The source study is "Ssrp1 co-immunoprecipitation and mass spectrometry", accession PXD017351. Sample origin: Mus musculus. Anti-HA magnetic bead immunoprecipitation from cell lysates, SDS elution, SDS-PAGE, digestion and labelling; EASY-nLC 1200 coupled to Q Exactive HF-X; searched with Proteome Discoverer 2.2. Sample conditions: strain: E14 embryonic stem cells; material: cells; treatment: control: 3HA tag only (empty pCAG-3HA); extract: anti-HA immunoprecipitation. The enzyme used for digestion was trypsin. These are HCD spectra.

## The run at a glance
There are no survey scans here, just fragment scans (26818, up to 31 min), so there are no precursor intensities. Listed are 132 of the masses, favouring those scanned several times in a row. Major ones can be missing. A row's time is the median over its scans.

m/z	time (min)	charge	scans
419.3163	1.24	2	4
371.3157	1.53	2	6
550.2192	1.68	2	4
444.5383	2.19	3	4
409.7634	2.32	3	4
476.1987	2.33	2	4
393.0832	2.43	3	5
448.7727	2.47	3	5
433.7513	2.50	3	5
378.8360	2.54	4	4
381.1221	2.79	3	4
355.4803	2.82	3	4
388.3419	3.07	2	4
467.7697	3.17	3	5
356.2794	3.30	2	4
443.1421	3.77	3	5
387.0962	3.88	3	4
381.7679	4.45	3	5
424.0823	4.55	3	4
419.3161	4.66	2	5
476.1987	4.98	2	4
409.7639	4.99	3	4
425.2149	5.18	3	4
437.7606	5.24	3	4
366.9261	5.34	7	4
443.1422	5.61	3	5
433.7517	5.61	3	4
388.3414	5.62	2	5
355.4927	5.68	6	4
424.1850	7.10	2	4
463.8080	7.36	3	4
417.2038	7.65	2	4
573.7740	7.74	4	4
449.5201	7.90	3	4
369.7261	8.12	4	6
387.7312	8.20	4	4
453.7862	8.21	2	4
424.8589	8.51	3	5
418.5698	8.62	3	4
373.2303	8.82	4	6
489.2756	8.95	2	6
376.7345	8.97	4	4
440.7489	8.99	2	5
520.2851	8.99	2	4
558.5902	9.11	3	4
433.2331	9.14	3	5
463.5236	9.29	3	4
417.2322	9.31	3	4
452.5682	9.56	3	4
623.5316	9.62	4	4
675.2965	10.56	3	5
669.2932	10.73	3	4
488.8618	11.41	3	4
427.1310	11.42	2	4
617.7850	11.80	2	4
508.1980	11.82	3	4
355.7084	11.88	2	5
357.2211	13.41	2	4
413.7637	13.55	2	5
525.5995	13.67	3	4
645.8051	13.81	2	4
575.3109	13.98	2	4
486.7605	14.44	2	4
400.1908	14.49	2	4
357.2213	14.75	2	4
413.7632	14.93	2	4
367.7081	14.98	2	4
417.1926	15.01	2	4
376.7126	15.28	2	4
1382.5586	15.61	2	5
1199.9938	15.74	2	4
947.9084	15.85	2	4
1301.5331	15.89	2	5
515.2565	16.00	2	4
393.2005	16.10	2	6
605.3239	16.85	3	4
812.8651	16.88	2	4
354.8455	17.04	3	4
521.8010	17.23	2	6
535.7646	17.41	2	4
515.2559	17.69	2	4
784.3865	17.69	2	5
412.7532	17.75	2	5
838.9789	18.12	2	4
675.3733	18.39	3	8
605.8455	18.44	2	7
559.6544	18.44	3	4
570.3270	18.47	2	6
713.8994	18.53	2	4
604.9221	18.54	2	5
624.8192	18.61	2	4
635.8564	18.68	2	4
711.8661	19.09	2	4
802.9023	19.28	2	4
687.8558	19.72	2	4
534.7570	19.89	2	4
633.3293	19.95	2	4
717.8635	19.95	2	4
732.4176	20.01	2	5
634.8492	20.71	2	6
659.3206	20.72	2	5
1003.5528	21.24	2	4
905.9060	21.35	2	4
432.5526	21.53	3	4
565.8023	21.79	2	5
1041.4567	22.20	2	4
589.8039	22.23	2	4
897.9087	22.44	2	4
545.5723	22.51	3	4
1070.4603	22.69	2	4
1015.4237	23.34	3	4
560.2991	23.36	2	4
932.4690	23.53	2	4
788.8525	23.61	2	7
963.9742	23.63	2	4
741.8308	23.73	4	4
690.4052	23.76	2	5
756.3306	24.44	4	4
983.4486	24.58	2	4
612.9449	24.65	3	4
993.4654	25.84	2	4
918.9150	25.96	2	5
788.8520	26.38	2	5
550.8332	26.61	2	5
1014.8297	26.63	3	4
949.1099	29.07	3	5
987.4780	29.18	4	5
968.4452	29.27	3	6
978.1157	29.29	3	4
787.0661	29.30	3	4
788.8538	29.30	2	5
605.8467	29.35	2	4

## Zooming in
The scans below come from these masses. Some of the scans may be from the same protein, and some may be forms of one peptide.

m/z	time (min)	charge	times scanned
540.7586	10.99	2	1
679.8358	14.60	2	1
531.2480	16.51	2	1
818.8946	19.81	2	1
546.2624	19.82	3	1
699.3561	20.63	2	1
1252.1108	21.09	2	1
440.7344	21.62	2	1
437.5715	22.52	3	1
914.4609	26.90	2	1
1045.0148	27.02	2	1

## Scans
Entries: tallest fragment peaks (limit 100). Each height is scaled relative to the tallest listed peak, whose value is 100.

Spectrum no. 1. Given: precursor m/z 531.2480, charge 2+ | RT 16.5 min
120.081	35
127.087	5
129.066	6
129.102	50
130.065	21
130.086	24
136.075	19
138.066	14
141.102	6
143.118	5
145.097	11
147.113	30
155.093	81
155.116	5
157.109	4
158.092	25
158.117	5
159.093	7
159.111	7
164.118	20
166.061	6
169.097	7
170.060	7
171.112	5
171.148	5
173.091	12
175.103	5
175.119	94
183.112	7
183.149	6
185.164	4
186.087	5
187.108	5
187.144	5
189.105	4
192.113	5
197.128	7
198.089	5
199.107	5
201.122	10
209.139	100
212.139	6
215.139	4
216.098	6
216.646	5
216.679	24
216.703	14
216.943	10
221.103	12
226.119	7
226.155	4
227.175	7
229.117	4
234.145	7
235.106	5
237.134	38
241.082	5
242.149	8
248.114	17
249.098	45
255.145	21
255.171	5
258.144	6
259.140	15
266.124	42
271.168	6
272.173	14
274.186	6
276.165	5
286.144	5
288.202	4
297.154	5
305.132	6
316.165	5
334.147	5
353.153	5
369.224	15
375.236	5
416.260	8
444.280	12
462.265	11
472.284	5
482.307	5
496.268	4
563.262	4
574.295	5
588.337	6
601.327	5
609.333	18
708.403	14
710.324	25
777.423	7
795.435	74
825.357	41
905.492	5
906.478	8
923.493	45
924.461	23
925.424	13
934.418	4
Assignments:
* 209.139 = a2
* 175.119 = y1
* 825.357 = y6
* 237.134 = b2
* 120.081 = imm F
* 710.324 = y5
* 158.092 = y1-NH3
* 274.186 = y2
* 334.147 = b3-H2O
* 563.262 = y4
* 157.109 = y1-H2O
First choice: HVDFQC[+58.0055]VR (probable, 90%)
From: BTB/POZ domain-containing protein KCTD20 (Kctd20, Q8CDD8)

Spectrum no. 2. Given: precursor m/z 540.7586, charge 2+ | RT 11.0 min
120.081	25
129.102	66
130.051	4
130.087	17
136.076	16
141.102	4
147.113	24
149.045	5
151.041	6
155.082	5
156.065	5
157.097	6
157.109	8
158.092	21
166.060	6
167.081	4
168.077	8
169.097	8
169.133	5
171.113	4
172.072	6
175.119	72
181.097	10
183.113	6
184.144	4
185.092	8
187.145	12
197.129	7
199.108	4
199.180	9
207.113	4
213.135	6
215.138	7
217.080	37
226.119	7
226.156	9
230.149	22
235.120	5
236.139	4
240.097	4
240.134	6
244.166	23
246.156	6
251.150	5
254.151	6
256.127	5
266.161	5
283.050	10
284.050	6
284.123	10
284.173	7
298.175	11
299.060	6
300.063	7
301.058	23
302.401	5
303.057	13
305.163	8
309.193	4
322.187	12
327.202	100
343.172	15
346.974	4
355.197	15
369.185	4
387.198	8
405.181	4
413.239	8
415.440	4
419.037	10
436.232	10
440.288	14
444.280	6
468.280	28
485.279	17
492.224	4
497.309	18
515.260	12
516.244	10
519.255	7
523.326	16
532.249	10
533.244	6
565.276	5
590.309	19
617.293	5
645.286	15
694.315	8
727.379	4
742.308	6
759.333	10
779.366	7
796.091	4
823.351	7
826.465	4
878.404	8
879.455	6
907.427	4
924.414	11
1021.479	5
Assignments:
* 175.119 = y1
* 120.081 = imm F
* 158.092 = y1-NH3
* 645.286 = b5
* 322.187 = y2
* 924.414 = y7
* 436.232 = y3
* 532.249 = prec-NH3++
* 759.333 = b6
* 516.244 = b4
* 305.163 = y2-NH3
* 157.109 = y1-H2O
* 694.315 = y5
* 387.198 = b3
* 823.351 = y6
* 742.308 = b6-NH3
* 565.276 = y4
* 617.293 = a5
* 369.185 = b3-H2O
First choice: RTEEENFR (confident, 99%)
From: Cellular tumor antigen p53 (Tp53, P02340)

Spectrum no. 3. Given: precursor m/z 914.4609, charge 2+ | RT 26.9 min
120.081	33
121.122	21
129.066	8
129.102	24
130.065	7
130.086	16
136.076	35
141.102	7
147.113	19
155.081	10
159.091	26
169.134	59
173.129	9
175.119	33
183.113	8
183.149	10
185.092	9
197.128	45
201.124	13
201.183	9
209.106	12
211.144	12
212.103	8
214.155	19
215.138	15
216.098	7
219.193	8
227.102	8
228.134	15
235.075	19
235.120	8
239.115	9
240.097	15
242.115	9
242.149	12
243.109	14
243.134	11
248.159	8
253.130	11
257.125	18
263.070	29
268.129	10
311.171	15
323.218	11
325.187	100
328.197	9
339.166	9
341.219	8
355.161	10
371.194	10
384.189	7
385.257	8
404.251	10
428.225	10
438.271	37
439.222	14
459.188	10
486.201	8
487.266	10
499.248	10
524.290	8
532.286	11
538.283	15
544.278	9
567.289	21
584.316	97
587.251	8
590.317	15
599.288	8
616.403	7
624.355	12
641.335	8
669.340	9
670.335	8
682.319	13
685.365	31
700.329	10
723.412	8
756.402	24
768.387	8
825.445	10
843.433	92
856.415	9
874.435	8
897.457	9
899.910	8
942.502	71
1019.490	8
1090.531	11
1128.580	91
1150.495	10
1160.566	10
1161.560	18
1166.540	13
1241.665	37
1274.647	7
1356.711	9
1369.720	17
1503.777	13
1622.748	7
Assignments:
* 325.187 = internal-PVQ
* 584.316 = y6
* 843.433 = y9
* 1128.580 = y11
* 942.502 = y10
* 438.271 = internal-PVQL
* 1241.665 = y12
* 175.119 = y1
* 685.365 = y7
* 263.070 = b2
* 159.091 = imm W
* 756.402 = y8
* 567.289 = y6-NH3
* 235.075 = a2
* 1369.720 = y13
* 682.319 = b6-H2O
* 624.355 = internal-PVQLW
* 487.266 = y5
* 700.329 = b6
* 459.188 = b4
* 486.201 = internal-C[+58.0055]PVQ
* 341.219 = internal-VQL
* 587.251 = b5
* 216.098 = internal-AGS
First choice: TC[+58.0055]PVQLWVSATPPAGSR (probable, 90%)
From: Cellular tumor antigen p53 (Tp53, P02340)

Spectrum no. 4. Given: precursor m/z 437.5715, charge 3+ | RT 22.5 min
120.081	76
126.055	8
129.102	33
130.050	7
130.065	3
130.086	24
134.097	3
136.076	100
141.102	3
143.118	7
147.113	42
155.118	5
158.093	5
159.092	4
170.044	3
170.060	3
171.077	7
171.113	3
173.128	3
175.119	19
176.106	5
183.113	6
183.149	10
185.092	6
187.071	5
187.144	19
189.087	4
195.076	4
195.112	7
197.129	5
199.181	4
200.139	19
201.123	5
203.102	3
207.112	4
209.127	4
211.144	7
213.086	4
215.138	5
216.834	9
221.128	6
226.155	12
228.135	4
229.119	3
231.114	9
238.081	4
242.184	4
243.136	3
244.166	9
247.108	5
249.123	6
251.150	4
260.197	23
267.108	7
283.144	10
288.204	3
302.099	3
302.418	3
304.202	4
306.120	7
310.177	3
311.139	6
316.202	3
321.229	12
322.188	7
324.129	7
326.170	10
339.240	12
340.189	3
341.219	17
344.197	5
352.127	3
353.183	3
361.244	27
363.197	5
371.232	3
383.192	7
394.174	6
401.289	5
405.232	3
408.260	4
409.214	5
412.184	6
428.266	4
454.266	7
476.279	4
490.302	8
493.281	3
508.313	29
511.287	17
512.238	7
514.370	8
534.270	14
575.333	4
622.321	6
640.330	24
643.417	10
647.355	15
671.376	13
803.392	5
Assignments:
* 136.076 = imm Y
* 120.081 = imm F
* 147.113 = y1
* 129.102 = y1-H2O
* 508.313 = y4
* 361.244 = y3
* 130.086 = y1-NH3
* 640.330 = b6
* 260.197 = y2
* 187.144 = internal-TL-CO
* 511.287 = b5
* 534.270 = y9-H2O++
* 671.376 = y5
* 339.240 = b3
* 321.229 = b3-H2O
* 226.155 = b2
* 183.149 = internal-PL-CO
* 283.144 = internal-YF-CO
* 326.170 = internal-PLD
* 231.114 = internal-FT-H2O
* 490.302 = y4-H2O
* 211.144 = internal-PL
* 512.238 = internal-PLDGE
* 383.192 = internal-PLDG
* 454.266 = b4
* 249.123 = internal-FT
* 311.139 = internal-YF
* 412.184 = internal-YFT
* 622.321 = b6-H2O
* 221.128 = internal-FT-CO
* 394.174 = internal-YFT-H2O
* 187.071 = internal-GE
* 201.123 = internal-LD-CO
* 197.129 = internal-TL-H2O
* 803.392 = b7
* 215.138 = internal-TL
* 209.127 = b2-NH3
* 242.184 = y2-H2O
* 493.281 = b5-H2O
* 302.099 = internal-DGE
* 229.119 = internal-LD
First choice: KPLDGEYFTLK (confident, 99%)
From: Cellular tumor antigen p53 (Tp53, P02340)

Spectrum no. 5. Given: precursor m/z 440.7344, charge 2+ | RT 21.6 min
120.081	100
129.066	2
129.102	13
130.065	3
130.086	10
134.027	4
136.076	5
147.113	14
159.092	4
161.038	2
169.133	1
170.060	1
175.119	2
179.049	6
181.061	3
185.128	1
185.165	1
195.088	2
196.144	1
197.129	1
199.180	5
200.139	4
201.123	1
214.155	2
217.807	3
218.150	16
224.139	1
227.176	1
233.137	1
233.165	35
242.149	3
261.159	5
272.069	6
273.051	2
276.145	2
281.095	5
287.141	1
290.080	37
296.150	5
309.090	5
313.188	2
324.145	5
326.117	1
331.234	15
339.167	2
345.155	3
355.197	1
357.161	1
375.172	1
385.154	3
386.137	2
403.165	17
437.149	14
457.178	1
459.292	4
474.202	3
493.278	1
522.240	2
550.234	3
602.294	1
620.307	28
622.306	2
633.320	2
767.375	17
Assignments:
* 120.081 = imm F
* 290.080 = internal-C[+58.0055]Q
* 233.165 = a2
* 620.307 = y5
* 767.375 = y6
* 403.165 = internal-C[+58.0055]QL
* 218.150 = y2
* 331.234 = y3
* 437.149 = internal-FC[+58.0055]Q
* 147.113 = y1
* 129.102 = y1-H2O
* 130.086 = y1-NH3
* 281.095 = internal-FC[+58.0055]-CO
* 309.090 = internal-FC[+58.0055]
* 261.159 = b2
* 459.292 = y4
* 200.139 = y2-H2O
* 550.234 = b4
* 474.202 = internal-C[+58.0055]QLA
* 242.149 = internal-QL
* 214.155 = internal-QL-CO
* 313.188 = internal-QLA
* 522.240 = a4
* 185.128 = internal-LA
* 201.123 = y2-NH3
First choice: LFC[+58.0055]QLAK (probable, 90%)
From: Cellular tumor antigen p53 (Tp53, P02340)

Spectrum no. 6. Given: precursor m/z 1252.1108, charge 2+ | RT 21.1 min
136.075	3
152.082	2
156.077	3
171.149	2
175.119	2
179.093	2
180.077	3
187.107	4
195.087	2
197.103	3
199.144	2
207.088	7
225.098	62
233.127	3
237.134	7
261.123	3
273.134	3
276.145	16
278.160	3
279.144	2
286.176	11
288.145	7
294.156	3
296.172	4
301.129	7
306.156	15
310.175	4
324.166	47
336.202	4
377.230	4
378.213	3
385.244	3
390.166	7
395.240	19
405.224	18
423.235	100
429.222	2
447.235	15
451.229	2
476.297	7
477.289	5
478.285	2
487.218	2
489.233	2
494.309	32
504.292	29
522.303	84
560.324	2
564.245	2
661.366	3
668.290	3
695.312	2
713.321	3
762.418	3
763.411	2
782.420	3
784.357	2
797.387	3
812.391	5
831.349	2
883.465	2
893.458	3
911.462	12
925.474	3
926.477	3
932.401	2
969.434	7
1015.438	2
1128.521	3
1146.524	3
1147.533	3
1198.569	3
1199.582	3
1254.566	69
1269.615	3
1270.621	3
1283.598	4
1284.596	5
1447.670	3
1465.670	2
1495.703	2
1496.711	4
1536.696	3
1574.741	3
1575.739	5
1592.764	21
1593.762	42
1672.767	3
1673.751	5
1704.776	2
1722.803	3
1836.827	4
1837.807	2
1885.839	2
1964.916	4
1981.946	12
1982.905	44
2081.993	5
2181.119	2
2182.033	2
Assignments:
* 423.235 = b4
* 522.303 = b5
* 225.098 = b2
* 324.166 = b3
* 494.309 = a5
* 504.292 = b5-H2O
* 1592.764 = y14
* 395.240 = a4
* 405.224 = b4-H2O
* 447.235 = y3
* 306.156 = b3-H2O
* 911.462 = b8
* 286.176 = internal-SVV
* 301.129 = internal-HY
* 390.166 = internal-PYE
* 207.088 = b2-H2O
* 1575.739 = y14-NH3
* 187.107 = internal-SV
* 310.175 = y2
* 1496.711 = y13 M+1
* 296.172 = a3
* 197.103 = a2
* 261.123 = internal-PY
* 1199.582 = y10 M+1
* 893.458 = b8-H2O
* 926.477 = y7 M+1
* 233.127 = internal-PY-CO
* 1270.621 = y11 M+1
* 1269.615 = y11
* 782.420 = b7
* 385.244 = internal-SVVV
* 925.474 = y7
* 1198.569 = y10
* 762.418 = y6
* 1574.741 = y14-H2O
* 273.134 = internal-HY-CO
* 136.075 = imm Y
* 661.366 = y5
* 489.233 = internal-VPYE
* 1495.703 = y13
* 560.324 = y4
* 1704.776 = y15-NH3
* 199.144 = internal-VV
* 171.149 = internal-VV-CO
* 883.465 = a8
* 487.218 = internal-PYEP
* 429.222 = y3-H2O
First choice: HSVVVPYEPPEAGSEYTTIHYK (confident, 99%)
From: Cellular tumor antigen p53 (Tp53, P02340)

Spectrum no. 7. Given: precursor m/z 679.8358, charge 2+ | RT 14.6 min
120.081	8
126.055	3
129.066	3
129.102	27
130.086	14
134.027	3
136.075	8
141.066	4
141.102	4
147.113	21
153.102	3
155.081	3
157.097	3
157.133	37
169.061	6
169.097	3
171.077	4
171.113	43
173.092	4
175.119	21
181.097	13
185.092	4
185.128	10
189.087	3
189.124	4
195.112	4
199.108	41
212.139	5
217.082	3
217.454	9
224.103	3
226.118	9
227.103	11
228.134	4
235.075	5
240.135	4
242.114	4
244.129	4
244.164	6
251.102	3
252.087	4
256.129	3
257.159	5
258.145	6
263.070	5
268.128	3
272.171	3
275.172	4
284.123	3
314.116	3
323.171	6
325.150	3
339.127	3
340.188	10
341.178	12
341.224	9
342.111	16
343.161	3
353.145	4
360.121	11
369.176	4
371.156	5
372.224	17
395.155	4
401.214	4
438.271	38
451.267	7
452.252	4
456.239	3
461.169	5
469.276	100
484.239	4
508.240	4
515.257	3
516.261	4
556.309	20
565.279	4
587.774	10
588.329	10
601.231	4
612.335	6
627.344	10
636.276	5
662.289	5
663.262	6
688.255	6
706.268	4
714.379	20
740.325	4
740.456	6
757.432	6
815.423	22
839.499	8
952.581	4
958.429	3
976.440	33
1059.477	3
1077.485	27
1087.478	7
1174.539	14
Assignments:
* 469.276 = y4
* 157.133 = a2
* 976.440 = y9
* 129.102 = y1-H2O
* 1077.485 = y10
* 815.423 = y8
* 147.113 = y1
* 556.309 = y5
* 714.379 = y7
* 372.224 = y3
* 342.111 = internal-PTC[+58.0055]-H2O
* 130.086 = y1-NH3
* 1174.539 = y11
* 360.121 = internal-PTC[+58.0055]
* 627.344 = y6
* 185.128 = b2
* 587.774 = y11++
* 451.267 = y4-H2O
* 258.145 = y2-NH3
* 323.171 = internal-PPQ
* 257.159 = y2-H2O
* 461.169 = internal-PTC[+58.0055]T
* 275.172 = y2
* 452.252 = y4-NH3
* 256.129 = internal-ASP
* 1059.477 = y10-H2O
* 343.161 = internal-SASP
* 958.429 = y9-H2O
First choice: ALPTC[+58.0055]TSASPPQK (probable, 90%)
From: Cellular tumor antigen p53 (Tp53, P02340)

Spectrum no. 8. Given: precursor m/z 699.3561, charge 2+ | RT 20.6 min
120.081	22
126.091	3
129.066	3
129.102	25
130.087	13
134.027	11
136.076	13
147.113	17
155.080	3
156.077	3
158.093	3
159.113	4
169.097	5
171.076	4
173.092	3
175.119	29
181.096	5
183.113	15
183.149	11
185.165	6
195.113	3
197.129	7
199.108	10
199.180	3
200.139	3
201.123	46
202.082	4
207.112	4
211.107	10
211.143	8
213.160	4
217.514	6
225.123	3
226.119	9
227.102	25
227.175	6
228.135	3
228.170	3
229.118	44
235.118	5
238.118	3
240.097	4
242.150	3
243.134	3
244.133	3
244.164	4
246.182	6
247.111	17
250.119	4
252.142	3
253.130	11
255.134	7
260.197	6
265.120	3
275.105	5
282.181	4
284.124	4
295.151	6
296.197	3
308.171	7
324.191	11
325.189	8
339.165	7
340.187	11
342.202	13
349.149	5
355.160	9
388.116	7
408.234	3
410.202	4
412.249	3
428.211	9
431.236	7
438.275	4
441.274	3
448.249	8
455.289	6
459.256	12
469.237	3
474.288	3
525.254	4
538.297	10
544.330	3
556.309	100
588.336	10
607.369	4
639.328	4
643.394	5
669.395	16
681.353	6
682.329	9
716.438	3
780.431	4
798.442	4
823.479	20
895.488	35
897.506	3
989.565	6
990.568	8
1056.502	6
Assignments:
* 556.309 = y6
* 201.123 = a2
* 229.118 = b2
* 895.488 = y9
* 129.102 = y1-H2O
* 147.113 = y1
* 669.395 = y7
* 130.087 = y1-NH3
* 342.202 = b3
* 459.256 = y5
* 324.191 = b3-H2O
* 340.187 = internal-PEL
* 538.297 = y6-H2O
* 211.107 = b2-H2O
* 448.249 = y9++
* 339.165 = internal-PPGS
* 388.116 = internal-C[+58.0055]PE
* 1056.502 = y10
* 780.431 = y8-H2O
* 410.202 = internal-PPGSA
* 798.442 = y8
* 200.139 = y2-H2O
First choice: EVLC[+58.0055]PELPPGSAK (probable, 90%)
From: Cellular tumor antigen p53 (Tp53, P02340)

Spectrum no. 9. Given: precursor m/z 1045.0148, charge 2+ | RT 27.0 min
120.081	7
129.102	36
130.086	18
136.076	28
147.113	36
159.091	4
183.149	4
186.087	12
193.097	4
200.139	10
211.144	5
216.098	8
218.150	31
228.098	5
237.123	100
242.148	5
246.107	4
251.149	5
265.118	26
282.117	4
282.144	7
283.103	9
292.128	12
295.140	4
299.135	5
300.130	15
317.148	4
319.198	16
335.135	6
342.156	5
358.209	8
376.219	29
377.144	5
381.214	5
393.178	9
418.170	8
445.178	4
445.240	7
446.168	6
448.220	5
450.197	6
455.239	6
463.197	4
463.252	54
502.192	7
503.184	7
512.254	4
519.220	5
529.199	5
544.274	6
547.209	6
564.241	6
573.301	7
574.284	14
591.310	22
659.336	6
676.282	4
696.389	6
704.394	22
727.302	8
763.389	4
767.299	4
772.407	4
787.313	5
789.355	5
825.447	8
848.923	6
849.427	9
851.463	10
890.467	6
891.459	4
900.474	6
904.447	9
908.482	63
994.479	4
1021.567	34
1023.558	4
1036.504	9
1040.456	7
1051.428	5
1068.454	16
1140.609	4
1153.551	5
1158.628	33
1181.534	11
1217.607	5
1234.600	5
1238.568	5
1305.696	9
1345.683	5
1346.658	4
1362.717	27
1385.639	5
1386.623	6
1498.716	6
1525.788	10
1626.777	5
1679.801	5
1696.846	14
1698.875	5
Assignments:
* 237.123 = a2
* 908.482 = y9
* 463.252 = y5
* 129.102 = y1-H2O
* 147.113 = y1
* 1021.567 = y10
* 1158.628 = y11
* 218.150 = y2
* 376.219 = y4
* 136.076 = imm Y
* 1362.717 = y13
* 265.118 = b2
* 704.394 = y7
* 591.310 = y6
* 130.086 = y1-NH3
* 319.198 = y3
* 1068.454 = b9
* 300.130 = internal-QGN
* 1696.846 = y16
* 574.284 = y6-NH3
* 292.128 = internal-YQ
* 186.087 = internal-QG
* 1181.534 = b10
* 1525.788 = y14
* 851.463 = y8
* 200.139 = y2-H2O
* 849.427 = y16++ M+1
* 904.447 = y17-NH3++
* 393.178 = b3
* 1036.504 = prec-NH3++
* 1305.696 = y12
* 216.098 = internal-QS
* 358.209 = y4-H2O
* 727.302 = b6
* 445.240 = y5-H2O
* 120.081 = imm F
* 1040.456 = a9
* 573.301 = y6-H2O
* 547.209 = b5-NH3
* 450.197 = b4
* 455.239 = internal-GFHL
* 1498.716 = b13
* 890.467 = y9-H2O
* 848.923 = y16++
* 335.135 = internal-GNY
* 564.241 = b5
* 1385.639 = b12
* 1345.683 = y13-NH3
* 342.156 = internal-GFH
* 1051.428 = b9-NH3
* 242.148 = internal-LQ
* 251.149 = internal-HL
* 1238.568 = b11
* 1626.777 = b14
* 228.098 = internal-SGT-H2O
* 767.299 = b7-NH3
* 1140.609 = y11-H2O
* 463.197 = internal-YQGN
* 763.389 = y14++
* 891.459 = y9-NH3
* 994.479 = y18++
* 246.107 = internal-SGT
* 317.148 = internal-SGTA
First choice: TYQGNYGFHLGFLQSGTAK (confident, 99%)
From: Cellular tumor antigen p53 (Tp53, P02340)

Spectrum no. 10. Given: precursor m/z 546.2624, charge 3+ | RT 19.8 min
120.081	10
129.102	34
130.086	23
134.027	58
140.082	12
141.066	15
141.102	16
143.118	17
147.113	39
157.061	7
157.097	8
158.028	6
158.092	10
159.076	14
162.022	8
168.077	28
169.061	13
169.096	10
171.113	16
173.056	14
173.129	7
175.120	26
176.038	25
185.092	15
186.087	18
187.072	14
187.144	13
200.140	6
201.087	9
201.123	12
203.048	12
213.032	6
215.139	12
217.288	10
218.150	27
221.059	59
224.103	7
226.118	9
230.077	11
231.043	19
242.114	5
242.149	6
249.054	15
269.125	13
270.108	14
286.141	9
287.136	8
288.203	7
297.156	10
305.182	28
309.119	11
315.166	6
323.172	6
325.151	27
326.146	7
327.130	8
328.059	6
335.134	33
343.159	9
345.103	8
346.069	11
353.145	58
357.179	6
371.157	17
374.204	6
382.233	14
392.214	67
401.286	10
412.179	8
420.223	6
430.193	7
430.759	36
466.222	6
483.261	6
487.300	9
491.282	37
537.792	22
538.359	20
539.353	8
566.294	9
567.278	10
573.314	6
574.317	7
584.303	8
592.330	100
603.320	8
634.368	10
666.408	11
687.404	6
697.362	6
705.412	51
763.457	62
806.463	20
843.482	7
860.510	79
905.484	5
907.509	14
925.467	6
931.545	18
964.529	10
Assignments:
* 860.510 = y7
* 763.457 = y6
* 221.059 = a2
* 134.027 = a1
* 430.759 = y7++
* 175.120 = y1
* 231.043 = b2-H2O
* 931.545 = y8
* 249.054 = b2
* 382.233 = y6++
* 666.408 = y5
* 346.069 = b3-H2O
* 230.077 = internal-GDG
* 401.286 = y3
* 158.092 = y1-NH3
* 286.141 = internal-DGL
* 343.159 = internal-GDGL
* 345.103 = internal-DGDG
* 288.203 = y2
* 843.482 = y7-NH3
* 242.149 = internal-GLA
* 357.179 = internal-DGLA
* 323.172 = internal-PPQ
* 573.314 = internal-PPQHL
First choice: C[+58.0055]SDGDGLAPPQHLIR (probable, 90%)
From: Cellular tumor antigen p53 (Tp53, P02340)

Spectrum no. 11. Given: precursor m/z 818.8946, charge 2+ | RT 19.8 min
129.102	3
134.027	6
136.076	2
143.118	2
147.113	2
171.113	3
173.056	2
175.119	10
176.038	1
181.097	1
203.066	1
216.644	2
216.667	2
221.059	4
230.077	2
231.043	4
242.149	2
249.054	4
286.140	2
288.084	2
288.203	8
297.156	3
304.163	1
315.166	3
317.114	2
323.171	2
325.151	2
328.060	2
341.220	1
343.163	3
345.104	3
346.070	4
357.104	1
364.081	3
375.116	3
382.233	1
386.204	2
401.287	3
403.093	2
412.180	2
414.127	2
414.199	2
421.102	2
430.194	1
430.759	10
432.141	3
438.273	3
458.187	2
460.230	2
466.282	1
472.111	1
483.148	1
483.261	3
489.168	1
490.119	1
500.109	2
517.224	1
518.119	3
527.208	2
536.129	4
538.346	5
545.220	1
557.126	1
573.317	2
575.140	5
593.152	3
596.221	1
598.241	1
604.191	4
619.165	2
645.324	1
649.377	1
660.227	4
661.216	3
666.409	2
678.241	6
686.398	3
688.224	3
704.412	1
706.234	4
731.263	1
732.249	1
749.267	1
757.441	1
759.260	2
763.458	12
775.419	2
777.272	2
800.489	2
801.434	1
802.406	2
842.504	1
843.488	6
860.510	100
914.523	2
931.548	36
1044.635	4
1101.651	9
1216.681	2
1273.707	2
The same neutral mass as scan 10, at another charge and at about the same time. Shared peaks include scan 10's y1, y2, y3, y5, y6, y7, y7++ and y8.
Assignments:
* 860.510 = y7
* 931.548 = y8
* 763.458 = y6
* 175.119 = y1
* 430.759 = y7++
* 1101.651 = y10
* 288.203 = y2
* 843.488 = y7-NH3
* 134.027 = a1
* 678.241 = a7
* 538.346 = y4
* 575.140 = b6-H2O
* 221.059 = a2
* 536.129 = b5
* 1044.635 = y9
* 346.070 = b3-H2O
* 231.043 = b2-H2O
* 249.054 = b2
* 706.234 = b7
* 401.287 = y3
* 688.224 = b7-H2O
* 686.398 = internal-PPQHLI
* 375.116 = internal-SDGD
* 518.119 = b5-H2O
* 593.152 = b6
* 364.081 = b3
* 171.113 = internal-GL
* 343.163 = internal-GDGL
* 345.104 = internal-DGDG
* 1216.681 = y11
* 759.260 = b8-H2O
* 1273.707 = y12
* 573.317 = internal-PPQHL
* 914.523 = y8-NH3
* 230.077 = internal-GDG
* 460.230 = internal-PPQH
* 242.149 = internal-GLA
* 777.272 = b8
* 286.140 = internal-DGL
* 143.118 = internal-GL-CO
* 323.171 = internal-PPQ
* 288.084 = internal-DGD
* 403.093 = b4-H2O
* 666.409 = y5
* 421.102 = b4
* 173.056 = internal-DG
* 203.066 = internal-SD
* 649.377 = y5-NH3
* 466.282 = y8++
First choice: C[+58.0055]SDGDGLAPPQHLIR (probable, 90%)
From: Cellular tumor antigen p53 (Tp53, P02340)

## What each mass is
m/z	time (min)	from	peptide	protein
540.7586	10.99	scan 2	RTEEENFR	Tp53
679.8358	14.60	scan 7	ALPTC[+58.0055]TSASPPQK	Tp53
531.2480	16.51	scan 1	HVDFQC[+58.0055]VR	Kctd20
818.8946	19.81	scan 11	C[+58.0055]SDGDGLAPPQHLIR	Tp53
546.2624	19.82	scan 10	C[+58.0055]SDGDGLAPPQHLIR	Tp53
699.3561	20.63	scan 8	EVLC[+58.0055]PELPPGSAK	Tp53
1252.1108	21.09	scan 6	HSVVVPYEPPEAGSEYTTIHYK	Tp53
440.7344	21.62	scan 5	LFC[+58.0055]QLAK	Tp53
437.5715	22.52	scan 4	KPLDGEYFTLK	Tp53
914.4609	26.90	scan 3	TC[+58.0055]PVQLWVSATPPAGSR	Tp53
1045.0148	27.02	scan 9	TYQGNYGFHLGFLQSGTAK	Tp53

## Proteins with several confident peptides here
- Scans 2, 3, 4, 5, 6, 7, 8, 9, 10 and 11: 9 peptides of Cellular tumor antigen p53 (Tp53, P02340). These scans cover residues 99-117, 130-153, 179-193, 211-232, 280-287, 290-302, 304-316 and 318-328 of its 390 residues.